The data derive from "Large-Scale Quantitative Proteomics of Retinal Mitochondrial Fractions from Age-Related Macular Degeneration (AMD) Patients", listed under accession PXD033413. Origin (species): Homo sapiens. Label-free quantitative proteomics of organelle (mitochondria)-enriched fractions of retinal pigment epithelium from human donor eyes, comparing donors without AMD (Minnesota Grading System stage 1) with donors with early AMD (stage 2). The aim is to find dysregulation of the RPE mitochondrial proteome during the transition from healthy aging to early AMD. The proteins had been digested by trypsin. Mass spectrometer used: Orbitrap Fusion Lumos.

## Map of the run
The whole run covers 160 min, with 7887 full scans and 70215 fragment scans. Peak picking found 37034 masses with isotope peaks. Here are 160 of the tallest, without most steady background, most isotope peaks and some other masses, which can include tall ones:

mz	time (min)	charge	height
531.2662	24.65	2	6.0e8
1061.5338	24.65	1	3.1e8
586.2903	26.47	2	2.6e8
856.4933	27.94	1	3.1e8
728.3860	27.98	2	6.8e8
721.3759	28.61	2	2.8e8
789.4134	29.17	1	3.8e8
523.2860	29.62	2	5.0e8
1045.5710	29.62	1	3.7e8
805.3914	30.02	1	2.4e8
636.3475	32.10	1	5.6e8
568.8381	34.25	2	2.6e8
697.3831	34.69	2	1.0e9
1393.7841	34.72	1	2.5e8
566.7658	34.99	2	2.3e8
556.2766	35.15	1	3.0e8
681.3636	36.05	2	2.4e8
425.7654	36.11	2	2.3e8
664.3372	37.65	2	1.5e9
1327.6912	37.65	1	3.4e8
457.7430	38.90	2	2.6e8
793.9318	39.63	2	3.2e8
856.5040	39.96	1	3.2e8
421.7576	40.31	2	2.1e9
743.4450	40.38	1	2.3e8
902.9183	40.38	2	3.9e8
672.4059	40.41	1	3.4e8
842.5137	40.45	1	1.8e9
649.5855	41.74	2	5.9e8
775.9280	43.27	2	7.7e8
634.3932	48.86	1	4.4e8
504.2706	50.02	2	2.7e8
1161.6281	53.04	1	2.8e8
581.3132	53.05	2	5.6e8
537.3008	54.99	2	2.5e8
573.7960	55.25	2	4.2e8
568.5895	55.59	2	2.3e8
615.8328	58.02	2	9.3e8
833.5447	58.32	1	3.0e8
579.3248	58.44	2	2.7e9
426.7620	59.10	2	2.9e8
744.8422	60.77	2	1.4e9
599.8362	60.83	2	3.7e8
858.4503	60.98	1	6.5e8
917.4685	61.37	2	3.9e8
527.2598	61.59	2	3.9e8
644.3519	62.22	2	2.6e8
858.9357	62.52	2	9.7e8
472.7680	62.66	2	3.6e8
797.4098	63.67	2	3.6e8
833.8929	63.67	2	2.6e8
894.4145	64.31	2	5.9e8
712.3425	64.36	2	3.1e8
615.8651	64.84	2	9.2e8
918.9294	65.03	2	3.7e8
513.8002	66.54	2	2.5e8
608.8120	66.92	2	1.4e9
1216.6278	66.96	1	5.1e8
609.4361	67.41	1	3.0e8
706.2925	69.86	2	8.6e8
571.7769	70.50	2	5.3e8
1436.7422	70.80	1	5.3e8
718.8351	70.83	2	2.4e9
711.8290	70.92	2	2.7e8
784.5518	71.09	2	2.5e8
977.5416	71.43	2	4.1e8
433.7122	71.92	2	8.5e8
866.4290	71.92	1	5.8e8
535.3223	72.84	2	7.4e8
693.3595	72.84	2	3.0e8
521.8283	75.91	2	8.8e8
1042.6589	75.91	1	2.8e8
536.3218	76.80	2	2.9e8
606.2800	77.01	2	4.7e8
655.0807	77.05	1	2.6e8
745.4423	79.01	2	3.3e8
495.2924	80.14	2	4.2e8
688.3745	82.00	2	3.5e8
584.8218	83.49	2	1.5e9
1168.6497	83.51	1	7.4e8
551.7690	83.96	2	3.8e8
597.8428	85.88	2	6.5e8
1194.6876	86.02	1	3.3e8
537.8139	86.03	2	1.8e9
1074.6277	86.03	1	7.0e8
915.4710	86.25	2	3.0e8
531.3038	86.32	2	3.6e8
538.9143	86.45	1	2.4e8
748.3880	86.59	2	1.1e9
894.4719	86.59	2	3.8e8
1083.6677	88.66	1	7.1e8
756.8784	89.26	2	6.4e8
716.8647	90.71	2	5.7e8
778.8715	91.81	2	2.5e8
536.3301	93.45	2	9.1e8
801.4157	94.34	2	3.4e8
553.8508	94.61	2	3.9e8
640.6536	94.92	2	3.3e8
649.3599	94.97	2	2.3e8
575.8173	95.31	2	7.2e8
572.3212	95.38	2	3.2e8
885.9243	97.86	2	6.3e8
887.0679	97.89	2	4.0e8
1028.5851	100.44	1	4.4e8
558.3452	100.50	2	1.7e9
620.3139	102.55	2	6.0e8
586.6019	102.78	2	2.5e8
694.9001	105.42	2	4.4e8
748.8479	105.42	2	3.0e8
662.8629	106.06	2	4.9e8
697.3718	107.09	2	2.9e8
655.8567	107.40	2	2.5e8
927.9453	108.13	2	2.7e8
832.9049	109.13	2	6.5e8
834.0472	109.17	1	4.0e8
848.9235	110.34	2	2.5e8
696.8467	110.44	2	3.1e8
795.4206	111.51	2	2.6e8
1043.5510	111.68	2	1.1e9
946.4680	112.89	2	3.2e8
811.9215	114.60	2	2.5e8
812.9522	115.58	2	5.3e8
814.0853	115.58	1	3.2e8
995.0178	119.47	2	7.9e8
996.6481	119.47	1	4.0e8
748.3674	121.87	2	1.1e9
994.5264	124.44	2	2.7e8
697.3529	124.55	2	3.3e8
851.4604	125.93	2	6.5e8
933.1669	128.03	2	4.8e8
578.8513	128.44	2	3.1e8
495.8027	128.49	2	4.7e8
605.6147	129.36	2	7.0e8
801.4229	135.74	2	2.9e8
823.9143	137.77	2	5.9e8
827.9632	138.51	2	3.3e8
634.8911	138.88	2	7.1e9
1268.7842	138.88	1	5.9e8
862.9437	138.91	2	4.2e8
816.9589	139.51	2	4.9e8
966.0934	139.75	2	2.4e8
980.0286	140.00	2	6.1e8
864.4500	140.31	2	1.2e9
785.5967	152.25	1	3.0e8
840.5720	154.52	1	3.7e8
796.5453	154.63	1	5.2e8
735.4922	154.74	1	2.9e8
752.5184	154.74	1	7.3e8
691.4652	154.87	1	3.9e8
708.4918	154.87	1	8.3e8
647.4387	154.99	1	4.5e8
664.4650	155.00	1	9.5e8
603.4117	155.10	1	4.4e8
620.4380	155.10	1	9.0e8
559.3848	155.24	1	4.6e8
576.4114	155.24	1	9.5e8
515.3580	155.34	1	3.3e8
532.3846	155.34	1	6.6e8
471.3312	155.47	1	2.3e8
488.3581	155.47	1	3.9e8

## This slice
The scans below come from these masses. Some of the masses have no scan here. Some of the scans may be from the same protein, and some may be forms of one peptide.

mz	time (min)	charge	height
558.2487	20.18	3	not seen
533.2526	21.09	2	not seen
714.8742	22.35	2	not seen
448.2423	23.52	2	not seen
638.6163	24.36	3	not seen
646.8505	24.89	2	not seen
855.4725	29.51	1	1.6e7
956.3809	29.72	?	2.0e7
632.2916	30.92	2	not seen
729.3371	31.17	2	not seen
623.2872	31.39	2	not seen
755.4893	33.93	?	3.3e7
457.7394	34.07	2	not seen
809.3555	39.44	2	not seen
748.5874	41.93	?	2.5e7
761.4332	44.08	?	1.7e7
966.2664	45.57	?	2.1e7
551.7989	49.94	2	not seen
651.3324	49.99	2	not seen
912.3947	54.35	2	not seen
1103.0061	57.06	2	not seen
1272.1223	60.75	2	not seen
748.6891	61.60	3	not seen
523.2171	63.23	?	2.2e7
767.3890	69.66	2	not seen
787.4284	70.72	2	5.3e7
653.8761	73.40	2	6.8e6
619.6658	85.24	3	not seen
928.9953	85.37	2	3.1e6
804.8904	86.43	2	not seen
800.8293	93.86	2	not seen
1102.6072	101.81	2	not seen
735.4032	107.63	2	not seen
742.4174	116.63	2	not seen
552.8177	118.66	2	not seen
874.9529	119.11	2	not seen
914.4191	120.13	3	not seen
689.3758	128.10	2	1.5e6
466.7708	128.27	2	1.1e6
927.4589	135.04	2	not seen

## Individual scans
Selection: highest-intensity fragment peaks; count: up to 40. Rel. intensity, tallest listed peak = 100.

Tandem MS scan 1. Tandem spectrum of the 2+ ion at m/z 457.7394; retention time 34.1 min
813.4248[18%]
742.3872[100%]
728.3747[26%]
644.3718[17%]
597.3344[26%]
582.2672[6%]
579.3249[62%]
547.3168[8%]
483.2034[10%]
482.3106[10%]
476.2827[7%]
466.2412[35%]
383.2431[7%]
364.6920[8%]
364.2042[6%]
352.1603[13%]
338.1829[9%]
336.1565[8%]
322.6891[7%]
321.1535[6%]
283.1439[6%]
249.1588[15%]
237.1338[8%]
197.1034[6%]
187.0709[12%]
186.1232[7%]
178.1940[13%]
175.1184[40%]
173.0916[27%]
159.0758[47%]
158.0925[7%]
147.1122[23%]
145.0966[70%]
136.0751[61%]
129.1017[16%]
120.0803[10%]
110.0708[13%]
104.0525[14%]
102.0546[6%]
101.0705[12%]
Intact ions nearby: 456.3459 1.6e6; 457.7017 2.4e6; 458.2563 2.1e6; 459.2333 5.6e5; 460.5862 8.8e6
Likeliest peptide: TAYLQYR
Estimated confidence: confident, 99%
Peak labels: 742.3872 = y5, 145.0966 = a2, 579.3249 = y4, 136.0751 = Y immonium, 175.1184 = y1, 466.2412 = y3, 173.0916 = b2, 813.4248 = y6, 101.0705 = Q immonium, 338.1829 = y2, 336.1565 = b3, 158.0925 = y1-NH3, 321.1535 = y2-NH3

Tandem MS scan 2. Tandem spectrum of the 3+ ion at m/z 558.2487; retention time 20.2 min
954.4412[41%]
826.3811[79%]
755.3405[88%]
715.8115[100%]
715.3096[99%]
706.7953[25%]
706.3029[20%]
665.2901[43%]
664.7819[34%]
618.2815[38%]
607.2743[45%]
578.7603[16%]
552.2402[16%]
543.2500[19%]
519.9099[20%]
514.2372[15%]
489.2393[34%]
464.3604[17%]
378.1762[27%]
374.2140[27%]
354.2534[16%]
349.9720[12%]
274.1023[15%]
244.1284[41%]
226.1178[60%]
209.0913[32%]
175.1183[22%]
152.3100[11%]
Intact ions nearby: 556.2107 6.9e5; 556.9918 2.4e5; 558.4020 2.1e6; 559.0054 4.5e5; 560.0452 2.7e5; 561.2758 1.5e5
Likeliest peptide: DKTDGAMQAHEDAQR
Estimated confidence: confident, 99%
Peak labels: 715.8115 = y13^2+ 13C, 715.3096 = y13^2+, 755.3405 = y6, 826.3811 = y7, 226.1178 = b2-H2O, 607.2743 = y11^2+, 244.1284 = b2, 954.4412 = y8, 618.2815 = y5, 664.7819 = y12^2+, 489.2393 = y4, 378.1762 = y6^2+, 374.2140 = y3, 706.7953 = y13-NH3^2+, 175.1183 = y1, 706.3029 = y13-H2O^2+, 519.9099 = y14^3+, 543.2500 = y9^2+, 552.2402 = p-H2O^3+, 578.7603 = y10^2+, 274.1023 = TDG internal

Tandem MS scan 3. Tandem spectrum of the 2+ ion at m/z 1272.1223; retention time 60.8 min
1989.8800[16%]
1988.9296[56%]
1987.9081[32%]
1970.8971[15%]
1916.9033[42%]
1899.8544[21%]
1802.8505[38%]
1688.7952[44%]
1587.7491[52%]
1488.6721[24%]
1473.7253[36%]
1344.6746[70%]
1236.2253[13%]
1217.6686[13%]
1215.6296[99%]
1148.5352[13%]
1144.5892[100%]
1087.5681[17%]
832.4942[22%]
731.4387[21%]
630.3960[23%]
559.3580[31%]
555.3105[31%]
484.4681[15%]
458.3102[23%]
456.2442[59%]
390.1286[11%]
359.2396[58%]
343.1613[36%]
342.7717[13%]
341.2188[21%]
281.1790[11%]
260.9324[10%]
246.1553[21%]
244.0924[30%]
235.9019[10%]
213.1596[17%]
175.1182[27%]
Likeliest peptide: no reliable match

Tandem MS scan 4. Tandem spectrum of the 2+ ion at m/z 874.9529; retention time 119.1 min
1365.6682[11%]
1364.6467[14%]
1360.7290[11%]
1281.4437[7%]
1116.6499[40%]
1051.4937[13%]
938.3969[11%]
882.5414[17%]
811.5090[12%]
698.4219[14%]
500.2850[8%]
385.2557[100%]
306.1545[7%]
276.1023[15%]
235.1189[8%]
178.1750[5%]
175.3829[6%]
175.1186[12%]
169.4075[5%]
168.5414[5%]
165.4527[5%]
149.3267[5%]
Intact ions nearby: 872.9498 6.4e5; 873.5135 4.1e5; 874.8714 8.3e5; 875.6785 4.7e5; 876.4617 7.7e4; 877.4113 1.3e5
Likeliest peptide: SGMIDEPHAIVVDPLR
Estimated confidence: confident, 99%
Peak labels: 385.2557 = y3, 1116.6499 = y10, 882.5414 = y8, 276.1023 = b3, 1364.6467 = b13, 698.4219 = y6, 1051.4937 = b10, 175.1186 = y1, 811.5090 = y7, 938.3969 = b9, 1360.7290 = y12, 235.1189 = PH internal, 500.2850 = y4, 306.1545 = PHA internal

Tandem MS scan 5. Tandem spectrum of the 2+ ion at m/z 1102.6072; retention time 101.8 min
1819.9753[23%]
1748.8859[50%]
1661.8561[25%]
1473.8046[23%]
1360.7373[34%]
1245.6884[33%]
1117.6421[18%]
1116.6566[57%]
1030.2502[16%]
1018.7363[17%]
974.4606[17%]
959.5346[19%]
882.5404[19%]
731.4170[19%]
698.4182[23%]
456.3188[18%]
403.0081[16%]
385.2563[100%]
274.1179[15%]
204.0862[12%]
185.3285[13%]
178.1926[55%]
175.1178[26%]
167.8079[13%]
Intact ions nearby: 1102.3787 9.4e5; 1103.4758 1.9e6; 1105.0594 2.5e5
Compared with scan 4, this peptide measures about 455.31 Da heavier. The peaks in common include scan 4's y1, y3, y6, y8, y10 and y12. Shifted by that mass: that scan's b3 to 731.4170 (b7 here), b13 to 1819.9753 (b17 here).
Likeliest peptide: KTLISGMIDEPHAIVVDPLR
Estimated confidence: confident, 99%
Peak labels: 385.2563 = y3, 1116.6566 = y10, 1748.8859 = y16, 1360.7373 = y12, 1245.6884 = y11, 175.1178 = y1, 1661.8561 = y15, 1819.9753 = b17, 698.4182 = y6, 1473.8046 = y13, 959.5346 = b9, 882.5404 = y8, 731.4170 = b7, 456.3188 = b4

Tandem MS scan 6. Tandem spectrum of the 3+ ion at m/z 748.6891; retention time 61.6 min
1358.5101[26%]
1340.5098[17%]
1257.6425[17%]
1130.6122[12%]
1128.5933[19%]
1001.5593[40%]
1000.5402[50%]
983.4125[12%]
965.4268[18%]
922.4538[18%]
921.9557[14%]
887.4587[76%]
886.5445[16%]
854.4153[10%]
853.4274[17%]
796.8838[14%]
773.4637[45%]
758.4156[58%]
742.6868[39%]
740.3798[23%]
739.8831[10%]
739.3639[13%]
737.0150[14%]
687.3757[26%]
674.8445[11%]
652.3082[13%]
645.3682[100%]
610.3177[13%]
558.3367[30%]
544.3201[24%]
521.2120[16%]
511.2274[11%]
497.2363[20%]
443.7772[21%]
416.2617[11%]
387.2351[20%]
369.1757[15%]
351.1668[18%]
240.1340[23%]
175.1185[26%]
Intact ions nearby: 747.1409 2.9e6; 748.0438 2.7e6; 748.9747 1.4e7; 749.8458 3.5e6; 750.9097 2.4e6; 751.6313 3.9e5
Likeliest peptide: EGQSHLEDSMEDLKTQLQR
Estimated confidence: confident, 99%
Peak labels: 645.3682 = y5, 773.4637 = y6, 1001.5593 = y8, 742.6868 = p-H2O^3+, 175.1185 = y1, 1358.5101 = b12, 544.3201 = y4, 443.7772 = y7^2+, 387.2351 = y6^2+, 922.4538 = y15^2+ 13C, 853.4274 = y14^2+, 1340.5098 = b12-H2O, 886.5445 = y7, 521.2120 = b5-H2O, 921.9557 = y15^2+, 796.8838 = y13^2+, 652.3082 = b6, 983.4125 = b9, 1130.6122 = y9, 674.8445 = y11^2+, 416.2617 = y3

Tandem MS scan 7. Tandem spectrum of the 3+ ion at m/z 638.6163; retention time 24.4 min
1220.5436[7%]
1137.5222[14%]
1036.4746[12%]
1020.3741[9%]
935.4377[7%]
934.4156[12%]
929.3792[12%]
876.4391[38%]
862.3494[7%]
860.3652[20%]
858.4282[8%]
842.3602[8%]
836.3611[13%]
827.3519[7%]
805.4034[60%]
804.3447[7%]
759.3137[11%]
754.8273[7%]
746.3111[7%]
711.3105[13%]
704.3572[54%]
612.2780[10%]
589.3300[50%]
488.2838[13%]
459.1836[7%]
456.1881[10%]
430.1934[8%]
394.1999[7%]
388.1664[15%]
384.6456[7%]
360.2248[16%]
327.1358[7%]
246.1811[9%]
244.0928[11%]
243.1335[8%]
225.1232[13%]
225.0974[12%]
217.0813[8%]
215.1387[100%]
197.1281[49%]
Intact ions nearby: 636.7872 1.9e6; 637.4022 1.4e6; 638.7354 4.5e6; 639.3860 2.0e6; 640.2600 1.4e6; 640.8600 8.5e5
Likeliest peptide: EIYSHM(+15.99)TC(+57.02)ATDTQNVK
Estimated confidence: confident, 99%
Peak labels: 215.1387 = a2, 805.4034 = y7, 704.3572 = y6, 589.3300 = y5, 876.4391 = y8, 860.3652 = b7-H2O, 360.2248 = y3, 1137.5222 = y10, 836.3611 = y14^2+, 225.1232 = b2-H2O, 488.2838 = y4, 711.3105 = y12^2+, 225.0974 = SH internal, 1036.4746 = y9, 759.3137 = b6-H2O, 612.2780 = b5-H2O, 246.1811 = y2, 243.1335 = b2, 858.4282 = y8-H2O, 217.0813 = TD internal, 459.1836 = DTQN internal, 754.8273 = y13^2+, 746.3111 = y13-NH3^2+, 827.3519 = y14-H2O^2+, 394.1999 = y7-H2O^2+

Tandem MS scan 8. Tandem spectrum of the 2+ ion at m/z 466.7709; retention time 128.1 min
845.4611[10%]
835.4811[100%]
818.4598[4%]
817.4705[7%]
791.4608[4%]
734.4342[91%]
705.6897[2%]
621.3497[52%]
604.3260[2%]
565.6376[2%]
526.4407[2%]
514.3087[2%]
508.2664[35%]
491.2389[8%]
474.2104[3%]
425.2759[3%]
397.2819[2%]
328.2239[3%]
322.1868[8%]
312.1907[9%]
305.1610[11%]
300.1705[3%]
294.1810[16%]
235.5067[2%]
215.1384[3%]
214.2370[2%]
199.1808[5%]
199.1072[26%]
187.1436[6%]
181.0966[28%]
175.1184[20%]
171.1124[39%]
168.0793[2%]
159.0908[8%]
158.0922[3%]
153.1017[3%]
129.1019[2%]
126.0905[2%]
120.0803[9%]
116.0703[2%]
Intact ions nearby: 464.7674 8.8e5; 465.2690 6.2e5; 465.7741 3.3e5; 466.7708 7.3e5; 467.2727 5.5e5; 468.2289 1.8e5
Likeliest peptide: PTLLWFR
Estimated confidence: confident, 99%
Peak labels: 835.4811 = y6, 734.4342 = y5, 621.3497 = y4, 171.1124 = a2, 508.2664 = y3, 181.0966 = b2-H2O, 199.1072 = b2, 175.1184 = y1, 294.1810 = b3-H2O, 305.1610 = y2-NH3, 312.1907 = b3, 120.0803 = F immonium, 322.1868 = y2, 159.0908 = W immonium, 491.2389 = y3-NH3, 817.4705 = y6-H2O, 187.1436 = TL-CO internal, 818.4598 = y6-NH3, 158.0922 = y1-NH3, 300.1705 = LW internal, 215.1384 = TL internal, 328.2239 = TLL internal, 425.2759 = b4, 604.3260 = y4-NH3, 397.2819 = a4

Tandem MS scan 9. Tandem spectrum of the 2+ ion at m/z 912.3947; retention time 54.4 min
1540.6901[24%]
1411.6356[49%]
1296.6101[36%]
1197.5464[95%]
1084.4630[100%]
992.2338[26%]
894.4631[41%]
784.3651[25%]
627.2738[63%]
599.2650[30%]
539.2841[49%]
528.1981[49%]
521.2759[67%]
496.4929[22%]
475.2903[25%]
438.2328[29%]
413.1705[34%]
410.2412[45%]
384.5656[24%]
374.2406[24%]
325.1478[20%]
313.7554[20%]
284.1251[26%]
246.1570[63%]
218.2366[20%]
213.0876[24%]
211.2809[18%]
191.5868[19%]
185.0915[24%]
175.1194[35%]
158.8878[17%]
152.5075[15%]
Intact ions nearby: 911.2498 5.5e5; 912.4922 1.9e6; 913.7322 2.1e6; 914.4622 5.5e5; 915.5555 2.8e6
Likeliest peptide: DPAEDVINTQC(+57.02)GYDAR
Estimated confidence: confident, 99%
Peak labels: 1084.4630 = y9, 1197.5464 = y10, 627.2738 = b6, 246.1570 = y2, 528.1981 = b5, 1411.6356 = y12, 1296.6101 = y11, 175.1194 = y1, 413.1705 = b4, 599.2650 = y10^2+, 284.1251 = b3, 213.0876 = b2, 185.0915 = a2, 1540.6901 = y13

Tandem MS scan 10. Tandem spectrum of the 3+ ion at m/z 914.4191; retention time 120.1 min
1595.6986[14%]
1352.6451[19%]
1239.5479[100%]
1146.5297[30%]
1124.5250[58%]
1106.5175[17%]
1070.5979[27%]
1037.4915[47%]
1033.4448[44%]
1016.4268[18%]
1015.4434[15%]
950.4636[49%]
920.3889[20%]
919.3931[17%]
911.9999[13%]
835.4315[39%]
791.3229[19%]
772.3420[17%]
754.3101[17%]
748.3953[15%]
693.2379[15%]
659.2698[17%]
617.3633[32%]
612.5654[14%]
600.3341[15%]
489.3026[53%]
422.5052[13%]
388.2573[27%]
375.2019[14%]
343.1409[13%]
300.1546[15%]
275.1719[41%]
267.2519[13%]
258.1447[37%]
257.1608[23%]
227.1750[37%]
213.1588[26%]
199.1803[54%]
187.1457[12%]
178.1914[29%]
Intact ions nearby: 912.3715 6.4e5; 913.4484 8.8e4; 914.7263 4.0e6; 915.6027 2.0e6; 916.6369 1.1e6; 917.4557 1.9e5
Likeliest peptide: LLEDGEDFNLGDALDSSN(+0.98)SMQTIQK
Estimated confidence: confident, 99%
Peak labels: 1239.5479 = y11, 1124.5250 = y10, 199.1803 = a2, 489.3026 = y4, 950.4636 = y8, 1037.4915 = y9, 1033.4448 = b9, 275.1719 = y2, 835.4315 = y7, 227.1750 = b2, 258.1447 = y2-NH3, 617.3633 = y5, 1146.5297 = b10, 388.2573 = y3, 257.1608 = y2-H2O, 1352.6451 = y12, 1016.4268 = b9-NH3, 919.3931 = b8, 1106.5175 = y10-H2O, 772.3420 = b7, 300.1546 = DAL internal, 748.3953 = y6, 600.3341 = y5-NH3, 1015.4434 = b9-H2O, 375.2019 = FNL internal, 1595.6986 = y15

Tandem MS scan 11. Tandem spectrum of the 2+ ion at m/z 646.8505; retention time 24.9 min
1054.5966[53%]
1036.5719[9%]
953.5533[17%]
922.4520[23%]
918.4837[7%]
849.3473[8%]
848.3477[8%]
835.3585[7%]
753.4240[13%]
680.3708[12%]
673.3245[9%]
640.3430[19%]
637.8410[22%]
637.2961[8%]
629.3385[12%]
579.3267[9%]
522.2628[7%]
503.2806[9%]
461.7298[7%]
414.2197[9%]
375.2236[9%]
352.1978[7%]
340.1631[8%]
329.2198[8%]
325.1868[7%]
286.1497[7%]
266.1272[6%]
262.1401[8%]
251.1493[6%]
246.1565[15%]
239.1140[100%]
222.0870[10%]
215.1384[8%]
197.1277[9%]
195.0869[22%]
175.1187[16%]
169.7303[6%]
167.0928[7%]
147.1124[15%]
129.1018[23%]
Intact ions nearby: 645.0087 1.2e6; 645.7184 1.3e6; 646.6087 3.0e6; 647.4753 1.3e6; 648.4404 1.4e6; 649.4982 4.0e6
Likeliest peptide: THTTVIHQLDK
Estimated confidence: confident, 99%
Peak labels: 239.1140 = b2, 1054.5966 = y9, 129.1018 = y1-H2O, 637.8410 = p-H2O^2+, 640.3430 = y5, 953.5533 = y8, 147.1124 = y1, 753.4240 = y6, 503.2806 = y4, 375.2236 = y3, 1036.5719 = y9-H2O, 262.1401 = y2, 340.1631 = b3, 522.2628 = b5-H2O, 918.4837 = b8, 251.1493 = IH internal, 266.1272 = HQ internal

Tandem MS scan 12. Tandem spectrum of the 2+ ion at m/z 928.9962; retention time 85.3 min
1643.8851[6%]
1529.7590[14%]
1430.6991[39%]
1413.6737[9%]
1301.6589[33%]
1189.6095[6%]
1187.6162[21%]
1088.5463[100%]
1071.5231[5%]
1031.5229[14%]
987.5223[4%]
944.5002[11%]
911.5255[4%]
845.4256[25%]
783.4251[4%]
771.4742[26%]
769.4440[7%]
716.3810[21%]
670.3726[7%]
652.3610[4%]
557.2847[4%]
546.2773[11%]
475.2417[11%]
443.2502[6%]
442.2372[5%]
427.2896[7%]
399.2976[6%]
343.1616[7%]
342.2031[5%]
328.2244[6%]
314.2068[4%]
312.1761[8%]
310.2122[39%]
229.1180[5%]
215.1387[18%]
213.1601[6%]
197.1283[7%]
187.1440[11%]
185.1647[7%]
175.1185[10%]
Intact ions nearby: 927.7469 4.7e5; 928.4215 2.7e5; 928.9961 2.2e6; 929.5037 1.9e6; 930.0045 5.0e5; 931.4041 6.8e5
Likeliest peptide: ITIVENVGSVEGLAYHR
Estimated confidence: confident, 99%
Peak labels: 1088.5463 = y10, 1430.6991 = y13, 310.2122 = b3-H2O, 1301.6589 = y12, 845.4256 = y7, 1187.6162 = y11, 716.3810 = y6, 215.1387 = b2, 1031.5229 = y9, 1529.7590 = y14, 944.5002 = y8, 475.2417 = y3, 187.1440 = a2, 546.2773 = y4, 175.1185 = y1, 1413.6737 = y13-NH3, 312.1761 = y2, 343.1616 = VEN internal, 197.1283 = b2-H2O, 670.3726 = b6, 427.2896 = b4, 769.4440 = b7, 185.1647 = IV-CO internal, 443.2502 = TIVE internal, 328.2244 = b3, 399.2976 = a4, 213.1601 = IV internal, 229.1180 = VE internal, 1071.5231 = y10-NH3, 342.2031 = IVE internal, 652.3610 = b6-H2O, 314.2068 = TIV internal

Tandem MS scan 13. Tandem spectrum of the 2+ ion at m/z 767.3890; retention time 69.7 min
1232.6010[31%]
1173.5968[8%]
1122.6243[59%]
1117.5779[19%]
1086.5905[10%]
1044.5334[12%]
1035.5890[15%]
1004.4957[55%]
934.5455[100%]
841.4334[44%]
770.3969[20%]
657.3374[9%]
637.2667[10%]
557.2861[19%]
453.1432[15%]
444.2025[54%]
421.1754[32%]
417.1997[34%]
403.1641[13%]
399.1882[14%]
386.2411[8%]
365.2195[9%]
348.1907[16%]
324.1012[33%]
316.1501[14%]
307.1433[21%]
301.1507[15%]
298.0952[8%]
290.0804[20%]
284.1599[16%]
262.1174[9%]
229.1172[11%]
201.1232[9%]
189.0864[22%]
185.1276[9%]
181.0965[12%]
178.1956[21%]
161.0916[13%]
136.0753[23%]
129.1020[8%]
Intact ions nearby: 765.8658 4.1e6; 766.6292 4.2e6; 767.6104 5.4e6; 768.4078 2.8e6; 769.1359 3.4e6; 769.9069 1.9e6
Likeliest peptide: TSLDLYANVIHC(+57.02)K
Estimated confidence: confident, 99%
Peak labels: 1004.4957 = y8, 444.2025 = y3, 841.4334 = y7, 417.1997 = b4, 1232.6010 = y10, 136.0753 = Y immonium, 189.0864 = b2, 307.1433 = y2, 770.3969 = y6, 557.2861 = y4, 1117.5779 = y9, 284.1599 = b3-H2O, 348.1907 = LYA internal, 316.1501 = SLD internal, 399.1882 = b4-H2O, 161.0916 = a2, 229.1172 = LD internal, 201.1232 = SL internal, 298.0952 = HC(+57.02) internal, 129.1020 = y1-H2O

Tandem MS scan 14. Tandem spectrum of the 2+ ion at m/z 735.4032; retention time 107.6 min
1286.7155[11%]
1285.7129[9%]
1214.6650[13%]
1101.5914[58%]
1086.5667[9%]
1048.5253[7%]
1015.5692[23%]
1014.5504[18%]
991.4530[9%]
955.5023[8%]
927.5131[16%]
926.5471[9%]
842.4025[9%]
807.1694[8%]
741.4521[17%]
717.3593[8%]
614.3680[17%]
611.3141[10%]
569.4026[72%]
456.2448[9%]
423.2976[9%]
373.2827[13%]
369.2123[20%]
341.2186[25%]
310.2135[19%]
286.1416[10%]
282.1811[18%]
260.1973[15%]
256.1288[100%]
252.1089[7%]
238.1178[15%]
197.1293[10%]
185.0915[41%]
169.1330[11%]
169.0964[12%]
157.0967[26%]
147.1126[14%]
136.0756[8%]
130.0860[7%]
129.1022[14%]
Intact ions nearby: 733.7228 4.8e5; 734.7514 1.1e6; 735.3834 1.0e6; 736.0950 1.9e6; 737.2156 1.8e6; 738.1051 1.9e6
Likeliest peptide: SPALSSWGDPVLLK
Estimated confidence: confident, 99%
Peak labels: 256.1288 = b3, 569.4026 = y5, 1101.5914 = y10, 185.0915 = b2, 157.0967 = a2, 341.2186 = a4, 369.2123 = b4, 310.2135 = PVL internal, 1014.5504 = y9, 282.1811 = PAL internal, 741.4521 = y7, 238.1178 = b3-H2O, 260.1973 = y2, 147.1126 = y1, 129.1022 = y1-H2O, 1214.6650 = y11, 373.2827 = y3, 169.0964 = PA internal, 169.1330 = PV-CO internal, 1286.7155 = y12 13C, 197.1293 = PV internal, 423.2976 = PVLL internal, 1285.7129 = y12, 456.2448 = b5, 130.0860 = y1-NH3

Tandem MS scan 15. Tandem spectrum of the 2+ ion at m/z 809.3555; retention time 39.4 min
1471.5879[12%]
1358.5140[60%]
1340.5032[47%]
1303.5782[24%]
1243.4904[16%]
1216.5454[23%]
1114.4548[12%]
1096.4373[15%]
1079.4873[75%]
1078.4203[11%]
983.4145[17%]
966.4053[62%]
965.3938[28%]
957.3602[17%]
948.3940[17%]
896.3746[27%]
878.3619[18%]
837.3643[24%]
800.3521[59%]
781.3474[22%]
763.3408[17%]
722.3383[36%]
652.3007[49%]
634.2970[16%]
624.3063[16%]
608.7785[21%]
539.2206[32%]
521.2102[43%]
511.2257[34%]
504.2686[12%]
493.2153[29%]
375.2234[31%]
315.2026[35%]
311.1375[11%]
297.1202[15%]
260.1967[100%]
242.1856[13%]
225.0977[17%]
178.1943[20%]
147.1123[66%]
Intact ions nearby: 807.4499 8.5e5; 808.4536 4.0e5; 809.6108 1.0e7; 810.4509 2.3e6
Relative to scan 6, this peptide measures about 626.35 Da lighter. Shared peaks include scan 6's b6, b9 and b12. Shifted by that mass, divided by the ion's charge: that scan's y6 to 147.1123 (y1 here), y7 to 260.1967 (y2 here), y9 to 504.2686 (y4 here), y15^2+ to 608.7785 (y10^2+ here).
Likeliest peptide: EGQSHLEDSMEDLK
Estimated confidence: confident, 99%
Peak labels: 260.1967 = y2, 1079.4873 = y9, 147.1123 = y1, 966.4053 = y8, 1358.5140 = b12, 800.3521 = p-H2O^2+, 652.3007 = b6, 1340.5032 = b12-H2O, 521.2102 = b5-H2O, 722.3383 = y6, 511.2257 = a5, 539.2206 = b5, 375.2234 = y3, 965.3938 = b9-H2O, 896.3746 = b8, 837.3643 = y7, 1303.5782 = y11, 1216.5454 = y10, 781.3474 = b7, 608.7785 = y10^2+, 878.3619 = b8-H2O, 225.0977 = SH internal, 948.3940 = y8-H2O, 983.4145 = b9, 763.3408 = b7-H2O, 634.2970 = b6-H2O, 1243.4904 = b11, 624.3063 = a6, 297.1202 = b3-H2O, 1096.4373 = b10-H2O, 242.1856 = y2-H2O, 504.2686 = y4, 1471.5879 = b13, 1114.4548 = b10

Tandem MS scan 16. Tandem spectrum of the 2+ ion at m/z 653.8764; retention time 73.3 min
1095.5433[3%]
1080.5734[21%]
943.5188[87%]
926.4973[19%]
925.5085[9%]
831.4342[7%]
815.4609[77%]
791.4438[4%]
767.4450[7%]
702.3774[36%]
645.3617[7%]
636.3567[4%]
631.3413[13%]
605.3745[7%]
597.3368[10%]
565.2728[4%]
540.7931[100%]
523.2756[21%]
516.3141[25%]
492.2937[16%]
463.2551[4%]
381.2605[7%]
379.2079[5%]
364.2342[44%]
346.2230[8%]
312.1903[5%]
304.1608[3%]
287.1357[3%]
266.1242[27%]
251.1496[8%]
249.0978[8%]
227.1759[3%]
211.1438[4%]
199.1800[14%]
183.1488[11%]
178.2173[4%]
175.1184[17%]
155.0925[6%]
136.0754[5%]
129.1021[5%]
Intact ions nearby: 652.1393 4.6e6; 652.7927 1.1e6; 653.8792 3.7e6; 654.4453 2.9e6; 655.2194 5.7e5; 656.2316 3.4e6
Likeliest peptide: LLHQLADLVER
Estimated confidence: confident, 99%
Peak labels: 540.7931 = y9^2+, 943.5188 = y8, 815.4609 = y7, 364.2342 = b3, 702.3774 = y6, 266.1242 = HQ internal, 516.3141 = y4, 1080.5734 = y9, 926.4973 = y8-NH3, 175.1184 = y1, 492.2937 = b4, 199.1800 = a2, 631.3413 = y5, 597.3368 = y10^2+, 925.5085 = y8-H2O, 346.2230 = b3-H2O, 251.1496 = LH internal, 605.3745 = b5, 645.3617 = p-NH3^2+, 379.2079 = LHQ internal, 791.4438 = b7, 463.2551 = y8-H2O^2+, 304.1608 = y2, 287.1357 = y2-NH3, 227.1759 = b2

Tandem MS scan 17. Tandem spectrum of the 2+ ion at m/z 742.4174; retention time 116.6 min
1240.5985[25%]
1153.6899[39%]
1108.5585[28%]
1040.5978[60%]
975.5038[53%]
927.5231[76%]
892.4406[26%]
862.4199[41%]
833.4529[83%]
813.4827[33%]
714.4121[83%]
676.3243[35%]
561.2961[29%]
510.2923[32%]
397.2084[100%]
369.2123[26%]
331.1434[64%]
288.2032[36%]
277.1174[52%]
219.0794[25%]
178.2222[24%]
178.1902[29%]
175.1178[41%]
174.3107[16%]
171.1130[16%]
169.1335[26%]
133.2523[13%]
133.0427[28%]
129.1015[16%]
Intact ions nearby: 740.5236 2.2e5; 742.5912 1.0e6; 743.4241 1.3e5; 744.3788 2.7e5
Likeliest peptide: VAC(+57.02)LLNVPIESLR
Estimated confidence: confident, 99%
Peak labels: 714.4121 = y6, 927.5231 = y8, 331.1434 = b3, 1040.5978 = y9, 175.1178 = y1, 1153.6899 = y10, 288.2032 = y2, 813.4827 = y7, 133.0427 = C(cam) immonium, 171.1130 = b2

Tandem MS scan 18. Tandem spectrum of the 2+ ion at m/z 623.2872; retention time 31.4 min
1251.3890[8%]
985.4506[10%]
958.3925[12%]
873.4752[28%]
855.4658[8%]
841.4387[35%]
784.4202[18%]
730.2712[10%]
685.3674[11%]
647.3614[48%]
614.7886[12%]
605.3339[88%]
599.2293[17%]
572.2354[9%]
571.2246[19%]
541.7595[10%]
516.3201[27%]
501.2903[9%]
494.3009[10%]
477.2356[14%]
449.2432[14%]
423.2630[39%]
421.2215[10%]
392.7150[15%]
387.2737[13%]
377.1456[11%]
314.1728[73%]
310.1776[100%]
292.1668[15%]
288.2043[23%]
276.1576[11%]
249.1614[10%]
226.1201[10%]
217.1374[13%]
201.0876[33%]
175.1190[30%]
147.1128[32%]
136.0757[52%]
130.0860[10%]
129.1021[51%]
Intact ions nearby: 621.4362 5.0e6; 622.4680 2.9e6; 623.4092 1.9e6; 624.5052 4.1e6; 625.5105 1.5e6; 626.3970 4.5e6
Likeliest peptide: YD(-18.01)GSGHMEVLR
Estimated confidence: likely, 65%
Could also be: YDGS(-18.01)GHMEVLR [unlikely, 25%]
The site of the modification is ambiguous.
Peak labels for the first candidate: 136.0757 = Y immonium, 647.3614 = y5, 841.4387 = y7, 175.1190 = y1, 516.3201 = y4, 288.2043 = y2, 784.4202 = y6, 599.2293 = b6, 392.7150 = y6^2+, 387.2737 = y3, 614.7886 = p-NH3^2+, 958.3925 = b9, 541.7595 = y10^2+, 730.2712 = b7, 421.2215 = y7^2+

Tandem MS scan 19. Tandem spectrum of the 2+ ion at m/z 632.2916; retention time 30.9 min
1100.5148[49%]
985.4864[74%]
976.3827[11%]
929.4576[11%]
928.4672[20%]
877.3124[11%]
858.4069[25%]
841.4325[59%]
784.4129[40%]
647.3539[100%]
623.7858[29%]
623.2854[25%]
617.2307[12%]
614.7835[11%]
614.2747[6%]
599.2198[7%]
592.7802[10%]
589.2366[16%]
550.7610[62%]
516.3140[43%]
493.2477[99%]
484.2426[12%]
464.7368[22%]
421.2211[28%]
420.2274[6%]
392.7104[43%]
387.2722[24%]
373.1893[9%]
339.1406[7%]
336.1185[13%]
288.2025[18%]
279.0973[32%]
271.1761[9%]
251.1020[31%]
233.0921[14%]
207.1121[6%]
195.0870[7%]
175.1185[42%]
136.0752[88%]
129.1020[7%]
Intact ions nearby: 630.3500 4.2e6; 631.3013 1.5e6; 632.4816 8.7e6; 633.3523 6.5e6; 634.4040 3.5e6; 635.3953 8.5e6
Likeliest peptide: YDGSGHMEVLR
Estimated confidence: confident, 99%
Peak labels: 647.3539 = y5, 493.2477 = y9^2+, 136.0752 = Y immonium, 985.4864 = y9, 550.7610 = y10^2+, 841.4325 = y7, 1100.5148 = y10, 516.3140 = y4, 392.7104 = y6^2+, 175.1185 = y1, 784.4129 = y6, 279.0973 = b2, 251.1020 = a2, 623.7858 = p-NH3^2+, 421.2211 = y7^2+, 623.2854 = p-H2O^2+, 387.2722 = y3, 464.7368 = y8^2+, 928.4672 = y8, 288.2025 = y2, 589.2366 = a6, 336.1185 = b3, 484.2426 = y9-H2O^2+, 617.2307 = b6, 877.3124 = b8, 976.3827 = b9, 271.1761 = y2-NH3, 195.0870 = GH internal, 339.1406 = GSGH internal, 599.2198 = b6-H2O

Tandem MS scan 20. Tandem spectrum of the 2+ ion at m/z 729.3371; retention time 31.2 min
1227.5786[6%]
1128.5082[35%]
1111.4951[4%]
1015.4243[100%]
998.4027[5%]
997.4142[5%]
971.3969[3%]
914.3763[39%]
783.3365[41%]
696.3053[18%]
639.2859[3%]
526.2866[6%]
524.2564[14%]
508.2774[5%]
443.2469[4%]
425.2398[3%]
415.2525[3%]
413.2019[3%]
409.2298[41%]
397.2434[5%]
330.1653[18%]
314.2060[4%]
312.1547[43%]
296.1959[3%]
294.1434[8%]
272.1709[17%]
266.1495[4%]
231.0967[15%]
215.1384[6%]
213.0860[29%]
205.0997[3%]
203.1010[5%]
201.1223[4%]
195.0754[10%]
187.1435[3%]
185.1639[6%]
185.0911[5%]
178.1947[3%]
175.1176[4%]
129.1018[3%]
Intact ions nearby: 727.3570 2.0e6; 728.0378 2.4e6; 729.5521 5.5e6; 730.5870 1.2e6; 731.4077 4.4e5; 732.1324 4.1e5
Likeliest peptide: ETVITMSGDDHPR
Estimated confidence: confident, 99%
Peak labels: 1015.4243 = y9, 312.1547 = b3-H2O, 783.3365 = y7, 409.2298 = y3, 914.3763 = y8, 1128.5082 = y10, 213.0860 = b2-H2O, 330.1653 = b3, 696.3053 = y6, 272.1709 = y2, 231.0967 = b2, 524.2564 = y4, 215.1384 = IT internal, 526.2866 = b5-H2O, 1227.5786 = y11, 998.4027 = y9-NH3, 997.4142 = y9-H2O, 203.1010 = a2, 443.2469 = b4, 175.1176 = y1, 314.2060 = TVI internal, 201.1223 = TV internal, 415.2525 = a4, 425.2398 = b4-H2O, 639.2859 = y5, 187.1435 = IT-CO internal, 296.1959 = TVI-H2O internal

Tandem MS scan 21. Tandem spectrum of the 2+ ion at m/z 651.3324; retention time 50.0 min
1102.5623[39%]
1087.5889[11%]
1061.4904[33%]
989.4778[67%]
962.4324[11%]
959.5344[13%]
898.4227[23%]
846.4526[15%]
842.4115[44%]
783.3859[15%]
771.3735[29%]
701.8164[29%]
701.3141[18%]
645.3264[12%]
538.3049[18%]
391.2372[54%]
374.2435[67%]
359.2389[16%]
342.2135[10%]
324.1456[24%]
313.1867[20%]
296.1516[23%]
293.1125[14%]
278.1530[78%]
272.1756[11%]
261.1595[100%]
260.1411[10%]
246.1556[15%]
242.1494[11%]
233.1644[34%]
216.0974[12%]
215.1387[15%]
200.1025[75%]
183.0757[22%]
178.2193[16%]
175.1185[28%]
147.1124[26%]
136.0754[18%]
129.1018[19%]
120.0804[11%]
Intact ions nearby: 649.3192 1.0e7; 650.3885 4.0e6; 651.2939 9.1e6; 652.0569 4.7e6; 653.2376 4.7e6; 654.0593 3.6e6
Likeliest peptide: AQIFANTVD(-18.01)NAR
Estimated confidence: possible, 55%
Could also be: AQIFANT(-18.01)VDNAR [unlikely, 30%]; another sequence or form [unlikely, 15%]
The site of the modification is ambiguous.
Peak labels for the first candidate: 200.1025 = b2, 989.4778 = y9, 842.4115 = y8, 1102.5623 = y10, 771.3735 = y7, 175.1185 = y1, 183.0757 = b2-NH3, 313.1867 = b3, 246.1556 = y2, 120.0804 = F immonium

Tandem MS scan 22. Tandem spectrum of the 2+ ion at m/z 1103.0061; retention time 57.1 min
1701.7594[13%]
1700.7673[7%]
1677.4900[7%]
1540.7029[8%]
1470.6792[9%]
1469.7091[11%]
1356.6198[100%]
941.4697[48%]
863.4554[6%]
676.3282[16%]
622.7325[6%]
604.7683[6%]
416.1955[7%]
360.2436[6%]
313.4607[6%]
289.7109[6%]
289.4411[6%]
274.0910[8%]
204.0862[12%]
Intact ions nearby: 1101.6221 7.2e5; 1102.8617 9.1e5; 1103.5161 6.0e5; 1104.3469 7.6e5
Likeliest peptide: AFQSAC(+57.02)ALPSC(+57.02)APPAPSSTER
Estimated confidence: probable, 90%
Peak labels: 1356.6198 = y13, 941.4697 = y9, 676.3282 = y6, 1701.7594 = y16 13C, 1469.7091 = y14, 416.1955 = b4-H2O, 1700.7673 = y16

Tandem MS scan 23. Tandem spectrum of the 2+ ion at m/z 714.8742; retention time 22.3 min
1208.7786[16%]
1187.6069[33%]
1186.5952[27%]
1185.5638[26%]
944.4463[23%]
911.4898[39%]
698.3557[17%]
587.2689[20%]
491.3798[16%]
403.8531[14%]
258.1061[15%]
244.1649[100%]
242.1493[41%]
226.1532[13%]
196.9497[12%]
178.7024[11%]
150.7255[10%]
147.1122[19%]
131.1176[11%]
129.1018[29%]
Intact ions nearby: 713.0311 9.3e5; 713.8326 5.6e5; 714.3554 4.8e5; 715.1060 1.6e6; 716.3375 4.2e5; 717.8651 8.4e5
Likeliest peptide: LQASNVTNKNDPK
Estimated confidence: probable, 90%
Peak labels: 244.1649 = y2, 242.1493 = b2, 1187.6069 = y11, 129.1018 = y1-H2O, 147.1122 = y1, 226.1532 = y2-H2O

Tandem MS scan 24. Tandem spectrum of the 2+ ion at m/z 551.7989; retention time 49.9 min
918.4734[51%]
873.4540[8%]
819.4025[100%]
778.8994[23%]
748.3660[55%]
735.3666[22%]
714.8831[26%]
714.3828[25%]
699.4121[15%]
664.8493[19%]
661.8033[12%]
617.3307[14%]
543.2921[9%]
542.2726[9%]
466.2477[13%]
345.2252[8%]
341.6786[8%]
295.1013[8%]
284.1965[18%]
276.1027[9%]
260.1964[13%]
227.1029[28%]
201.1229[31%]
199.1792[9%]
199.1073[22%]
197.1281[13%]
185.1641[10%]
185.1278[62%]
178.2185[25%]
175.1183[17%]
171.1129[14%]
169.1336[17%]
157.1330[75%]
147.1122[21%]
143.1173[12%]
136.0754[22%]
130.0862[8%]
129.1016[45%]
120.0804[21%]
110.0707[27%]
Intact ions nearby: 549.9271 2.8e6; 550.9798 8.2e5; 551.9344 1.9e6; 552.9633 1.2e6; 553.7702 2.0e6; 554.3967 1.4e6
Likeliest peptide: ALVAMNENLK
Estimated confidence: confident, 99%
Peak labels: 819.4025 = y7, 157.1330 = a2, 185.1278 = b2, 748.3660 = y6, 918.4734 = y8, 129.1016 = y1-H2O, 147.1122 = y1, 284.1965 = b3, 171.1129 = VA internal, 617.3307 = y5, 260.1964 = y2, 143.1173 = VA-CO internal, 543.2921 = p-NH3^2+, 130.0862 = y1-NH3

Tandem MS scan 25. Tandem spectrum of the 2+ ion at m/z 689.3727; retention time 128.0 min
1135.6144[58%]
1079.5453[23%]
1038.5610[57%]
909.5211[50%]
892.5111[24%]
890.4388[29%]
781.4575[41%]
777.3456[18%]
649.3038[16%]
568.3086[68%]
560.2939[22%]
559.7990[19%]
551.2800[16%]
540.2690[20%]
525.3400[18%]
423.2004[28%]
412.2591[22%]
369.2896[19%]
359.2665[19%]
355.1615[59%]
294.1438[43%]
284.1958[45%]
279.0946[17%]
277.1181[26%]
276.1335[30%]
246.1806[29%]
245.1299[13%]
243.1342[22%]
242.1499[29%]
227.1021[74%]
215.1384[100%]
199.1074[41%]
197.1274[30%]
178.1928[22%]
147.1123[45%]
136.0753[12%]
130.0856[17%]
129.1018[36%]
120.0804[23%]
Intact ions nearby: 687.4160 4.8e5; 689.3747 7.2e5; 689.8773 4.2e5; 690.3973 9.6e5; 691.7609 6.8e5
Likeliest peptide: ELPEQFFQLVK
Estimated confidence: confident, 99%
Peak labels: 215.1384 = a2, 227.1021 = PE internal, 568.3086 = y9^2+, 355.1615 = PEQ internal, 1135.6144 = y9, 1038.5610 = y8, 909.5211 = y7, 147.1123 = y1, 781.4575 = y6, 199.1074 = PE-CO internal, 129.1018 = y1-H2O, 276.1335 = QF internal, 242.1499 = QL internal, 246.1806 = y2, 423.2004 = QFF internal, 120.0804 = F immonium, 243.1342 = b2, 359.2665 = y3, 559.7990 = y9-NH3^2+, 130.0856 = y1-NH3

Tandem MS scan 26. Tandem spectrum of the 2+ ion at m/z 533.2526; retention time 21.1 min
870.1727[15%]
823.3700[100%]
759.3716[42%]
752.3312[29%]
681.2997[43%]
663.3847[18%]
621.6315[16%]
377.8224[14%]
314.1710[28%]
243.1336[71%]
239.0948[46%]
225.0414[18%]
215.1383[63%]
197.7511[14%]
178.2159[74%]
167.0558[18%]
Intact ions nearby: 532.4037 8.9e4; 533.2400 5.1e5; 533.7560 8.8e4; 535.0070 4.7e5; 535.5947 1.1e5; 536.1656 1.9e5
Likeliest peptide: IEAASM(+15.99)SGAGR
Estimated confidence: probable, 90%
Peak labels: 823.3700 = y9, 243.1336 = b2, 215.1383 = a2, 681.2997 = y7, 759.3716 = y9-CH4SO, 752.3312 = y8, 314.1710 = b3

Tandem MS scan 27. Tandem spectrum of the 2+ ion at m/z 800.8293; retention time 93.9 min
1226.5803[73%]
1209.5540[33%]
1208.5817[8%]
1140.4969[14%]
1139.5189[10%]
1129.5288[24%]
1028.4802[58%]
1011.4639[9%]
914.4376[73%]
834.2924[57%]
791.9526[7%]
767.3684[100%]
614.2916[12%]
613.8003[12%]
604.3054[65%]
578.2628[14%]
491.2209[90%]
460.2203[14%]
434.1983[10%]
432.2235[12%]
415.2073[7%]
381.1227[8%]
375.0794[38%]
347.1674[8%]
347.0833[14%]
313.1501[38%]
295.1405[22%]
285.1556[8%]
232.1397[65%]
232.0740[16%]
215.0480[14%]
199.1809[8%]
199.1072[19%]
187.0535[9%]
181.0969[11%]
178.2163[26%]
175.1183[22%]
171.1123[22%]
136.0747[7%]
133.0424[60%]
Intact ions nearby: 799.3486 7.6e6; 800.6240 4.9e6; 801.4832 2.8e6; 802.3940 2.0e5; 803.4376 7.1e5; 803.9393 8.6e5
Likeliest peptide: no reliable match

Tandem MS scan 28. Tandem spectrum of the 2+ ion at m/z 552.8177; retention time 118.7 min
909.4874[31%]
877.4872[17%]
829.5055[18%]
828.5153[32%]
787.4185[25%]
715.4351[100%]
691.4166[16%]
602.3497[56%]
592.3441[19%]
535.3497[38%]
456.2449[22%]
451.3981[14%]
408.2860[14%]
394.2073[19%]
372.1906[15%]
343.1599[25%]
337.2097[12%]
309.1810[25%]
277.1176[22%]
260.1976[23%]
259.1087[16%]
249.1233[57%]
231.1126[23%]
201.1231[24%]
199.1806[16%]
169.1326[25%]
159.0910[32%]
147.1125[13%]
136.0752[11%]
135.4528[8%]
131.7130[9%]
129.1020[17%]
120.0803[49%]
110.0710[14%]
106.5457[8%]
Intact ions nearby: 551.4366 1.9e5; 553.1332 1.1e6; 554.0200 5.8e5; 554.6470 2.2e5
Likeliest peptide: EFIINDILK
Estimated confidence: confident, 99%
Peak labels: 715.4351 = y6, 249.1233 = a2, 602.3497 = y5, 120.0803 = F immonium, 828.5153 = y7, 343.1599 = IND internal, 260.1976 = y2, 277.1176 = b2, 456.2449 = IIND internal, 129.1020 = y1-H2O, 259.1087 = b2-H2O, 372.1906 = b3-H2O, 147.1125 = y1

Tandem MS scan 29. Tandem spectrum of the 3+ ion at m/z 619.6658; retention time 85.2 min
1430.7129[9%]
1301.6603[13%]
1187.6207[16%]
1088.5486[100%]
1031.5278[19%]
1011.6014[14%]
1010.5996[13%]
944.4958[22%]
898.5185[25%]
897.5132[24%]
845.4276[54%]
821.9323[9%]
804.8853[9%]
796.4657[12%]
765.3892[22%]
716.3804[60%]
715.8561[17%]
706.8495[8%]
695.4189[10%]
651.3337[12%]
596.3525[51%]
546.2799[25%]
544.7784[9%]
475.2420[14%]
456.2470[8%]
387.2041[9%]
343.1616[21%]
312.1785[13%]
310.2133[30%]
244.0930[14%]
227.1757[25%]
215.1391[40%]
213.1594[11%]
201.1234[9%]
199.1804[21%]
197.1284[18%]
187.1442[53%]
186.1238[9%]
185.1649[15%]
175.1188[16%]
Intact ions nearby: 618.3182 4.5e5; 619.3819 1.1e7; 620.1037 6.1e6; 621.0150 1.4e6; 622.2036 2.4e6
The same neutral mass as scan 12, in a different charge state and at about the same time. The peaks in common include scan 12's y6, y7, y8, y9, y10, y11, y12 and y13.
Likeliest peptide: ITIVENVGSVEGLAYHR
Estimated confidence: confident, 99%
Peak labels: 1088.5486 = y10, 716.3804 = y6, 845.4276 = y7, 187.1442 = a2, 215.1391 = b2, 310.2133 = b3-H2O, 546.2799 = y4, 765.3892 = y14^2+, 944.4958 = y8, 343.1616 = VEN internal, 1031.5278 = y9, 197.1284 = b2-H2O, 715.8561 = y13^2+, 175.1188 = y1, 1187.6207 = y11, 185.1649 = IV-CO internal, 475.2420 = y3, 244.0930 = EN internal, 1301.6603 = y12, 312.1785 = y2, 651.3337 = y12^2+, 213.1594 = IV internal, 544.7784 = y10^2+, 1430.7129 = y13, 821.9323 = y15^2+, 456.2470 = IVEN internal, 706.8495 = y13-H2O^2+

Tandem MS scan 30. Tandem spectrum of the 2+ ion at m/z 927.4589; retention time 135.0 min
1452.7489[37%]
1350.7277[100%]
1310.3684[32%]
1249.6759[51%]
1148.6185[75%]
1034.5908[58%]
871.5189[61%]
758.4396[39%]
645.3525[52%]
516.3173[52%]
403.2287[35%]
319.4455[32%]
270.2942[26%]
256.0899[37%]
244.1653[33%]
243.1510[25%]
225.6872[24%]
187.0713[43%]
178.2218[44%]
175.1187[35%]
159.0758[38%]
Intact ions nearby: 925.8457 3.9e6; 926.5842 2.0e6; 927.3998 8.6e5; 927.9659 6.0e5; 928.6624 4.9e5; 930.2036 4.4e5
Likeliest peptide: GEESTTTNYLIELIDR
Estimated confidence: confident, 99%
Peak labels: 1350.7277 = y11, 1148.6185 = y9, 871.5189 = y7, 1034.5908 = y8, 645.3525 = y5, 516.3173 = y4, 1249.6759 = y10, 187.0713 = b2, 758.4396 = y6, 159.0758 = a2, 175.1187 = y1, 403.2287 = y3

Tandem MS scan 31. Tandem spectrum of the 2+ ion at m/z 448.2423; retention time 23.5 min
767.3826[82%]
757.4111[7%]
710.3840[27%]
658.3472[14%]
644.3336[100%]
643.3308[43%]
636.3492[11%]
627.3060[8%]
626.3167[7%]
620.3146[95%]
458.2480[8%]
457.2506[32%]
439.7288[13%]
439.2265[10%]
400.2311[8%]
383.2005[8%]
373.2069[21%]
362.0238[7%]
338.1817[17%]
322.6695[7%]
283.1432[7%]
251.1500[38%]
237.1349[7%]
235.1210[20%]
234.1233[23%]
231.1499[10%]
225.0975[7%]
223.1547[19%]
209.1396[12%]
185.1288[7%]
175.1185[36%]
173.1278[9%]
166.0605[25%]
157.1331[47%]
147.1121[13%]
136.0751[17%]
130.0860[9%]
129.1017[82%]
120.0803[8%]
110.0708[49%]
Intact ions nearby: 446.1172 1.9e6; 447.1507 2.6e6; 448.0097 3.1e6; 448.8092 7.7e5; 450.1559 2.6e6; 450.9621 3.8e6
Likeliest peptide: KFYGPQR
Estimated confidence: confident, 99%
Peak labels: 620.3146 = y5, 767.3826 = y6, 175.1185 = y1, 457.2506 = y4, 136.0751 = Y immonium, 439.7288 = p-NH3^2+, 120.0803 = F immonium, 400.2311 = y3, 383.2005 = y3-NH3

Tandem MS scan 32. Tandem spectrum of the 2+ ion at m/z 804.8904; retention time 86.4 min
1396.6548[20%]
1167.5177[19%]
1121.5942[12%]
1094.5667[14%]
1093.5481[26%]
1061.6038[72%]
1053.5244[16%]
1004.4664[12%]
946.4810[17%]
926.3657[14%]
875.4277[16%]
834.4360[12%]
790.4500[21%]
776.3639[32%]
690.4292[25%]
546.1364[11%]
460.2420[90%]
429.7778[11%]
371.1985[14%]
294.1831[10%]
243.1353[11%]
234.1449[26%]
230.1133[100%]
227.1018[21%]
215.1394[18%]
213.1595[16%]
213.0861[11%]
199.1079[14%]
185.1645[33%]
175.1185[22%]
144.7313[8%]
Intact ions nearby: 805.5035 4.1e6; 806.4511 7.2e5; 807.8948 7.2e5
Likeliest peptide: IVDGMFAVC(+57.02)GVPESK
Estimated confidence: confident, 99%
Peak labels: 460.2420 = y4, 185.1645 = a2, 776.3639 = y7, 234.1449 = y2, 1093.5481 = y10, 946.4810 = y9, 213.1595 = b2, 875.4277 = y8

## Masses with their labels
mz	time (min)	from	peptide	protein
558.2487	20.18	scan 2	DKTDGAMQAHEDAQR	CROCC
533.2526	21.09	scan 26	IEAASM(+15.99)SGAGR	LRP1
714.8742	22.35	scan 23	LQASNVTNKNDPK	RALY
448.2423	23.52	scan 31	KFYGPQR	PRXL2A
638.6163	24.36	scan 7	EIYSHM(+15.99)TC(+57.02)ATDTQNVK	GNAT1 (or a close relative)
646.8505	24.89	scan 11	THTTVIHQLDK	LETMD1
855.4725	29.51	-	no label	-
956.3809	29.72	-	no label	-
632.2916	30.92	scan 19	YDGSGHMEVLR	LRP1
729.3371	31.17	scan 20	ETVITMSGDDHPR	LRP1
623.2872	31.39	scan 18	YD(-18.01)GSGHMEVLR (site uncertain)	LRP1
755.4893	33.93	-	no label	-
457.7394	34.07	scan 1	TAYLQYR	CRAT
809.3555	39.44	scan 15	EGQSHLEDSMEDLK	TMCC2
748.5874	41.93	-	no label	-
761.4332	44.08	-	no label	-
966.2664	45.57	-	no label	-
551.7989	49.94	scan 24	ALVAMNENLK	CCDC93
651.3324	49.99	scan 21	AQIFANTVD(-18.01)NAR (site uncertain)	KRT18 (or a close relative)
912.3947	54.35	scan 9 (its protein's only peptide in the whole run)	DPAEDVINTQC(+57.02)GYDAR	TSPAN5 (rests on one peptide)
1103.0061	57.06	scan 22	AFQSAC(+57.02)ALPSC(+57.02)APPAPSSTER	TBC1D14
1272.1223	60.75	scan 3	no label	-
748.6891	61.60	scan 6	EGQSHLEDSMEDLKTQLQR	TMCC2
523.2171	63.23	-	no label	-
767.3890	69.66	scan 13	TSLDLYANVIHC(+57.02)K	IDH3G
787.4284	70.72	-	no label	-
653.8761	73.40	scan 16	LLHQLADLVER	ALDH1A3
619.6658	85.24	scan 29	ITIVENVGSVEGLAYHR	LRP1
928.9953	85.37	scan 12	ITIVENVGSVEGLAYHR	LRP1
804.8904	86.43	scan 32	IVDGMFAVC(+57.02)GVPESK	HARS2
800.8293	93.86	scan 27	no label	-
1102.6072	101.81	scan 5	KTLISGMIDEPHAIVVDPLR	LRP1
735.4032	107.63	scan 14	SPALSSWGDPVLLK	POMGNT1
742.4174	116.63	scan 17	VAC(+57.02)LLNVPIESLR	HECTD4
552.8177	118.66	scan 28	EFIINDILK	VPS13D
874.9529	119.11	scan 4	SGMIDEPHAIVVDPLR	LRP1
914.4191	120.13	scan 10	LLEDGEDFNLGDALDSSN(+0.98)SMQTIQK	KRT18 (or a close relative)
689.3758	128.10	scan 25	ELPEQFFQLVK	LRRC1
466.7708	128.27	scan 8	PTLLWFR	TXNDC5
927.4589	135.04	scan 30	GEESTTTNYLIELIDR	ADAM17

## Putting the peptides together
- Scans 4, 5, 12, 18, 19, 20, 26 and 29: 6 peptides of Prolow-density lipoprotein receptor-related protein 1 (LRP1, Q07954). These scans cover residues 1413-1423, 1463-1473, 2276-2292, 2323-2335 and 3993-4012 of its 4544 residues.
- Scans 6 and 15: 2 peptides of Transmembrane and coiled-coil domains protein 2 (TMCC2, O75069). These scans cover residues 528-546 of its 709 residues.
- Scans 10 and 21: 2 peptides of Keratin, type I cytoskeletal 18 (KRT18, P05783). These scans cover residues 138-149 and 383-407 of its 430 residues.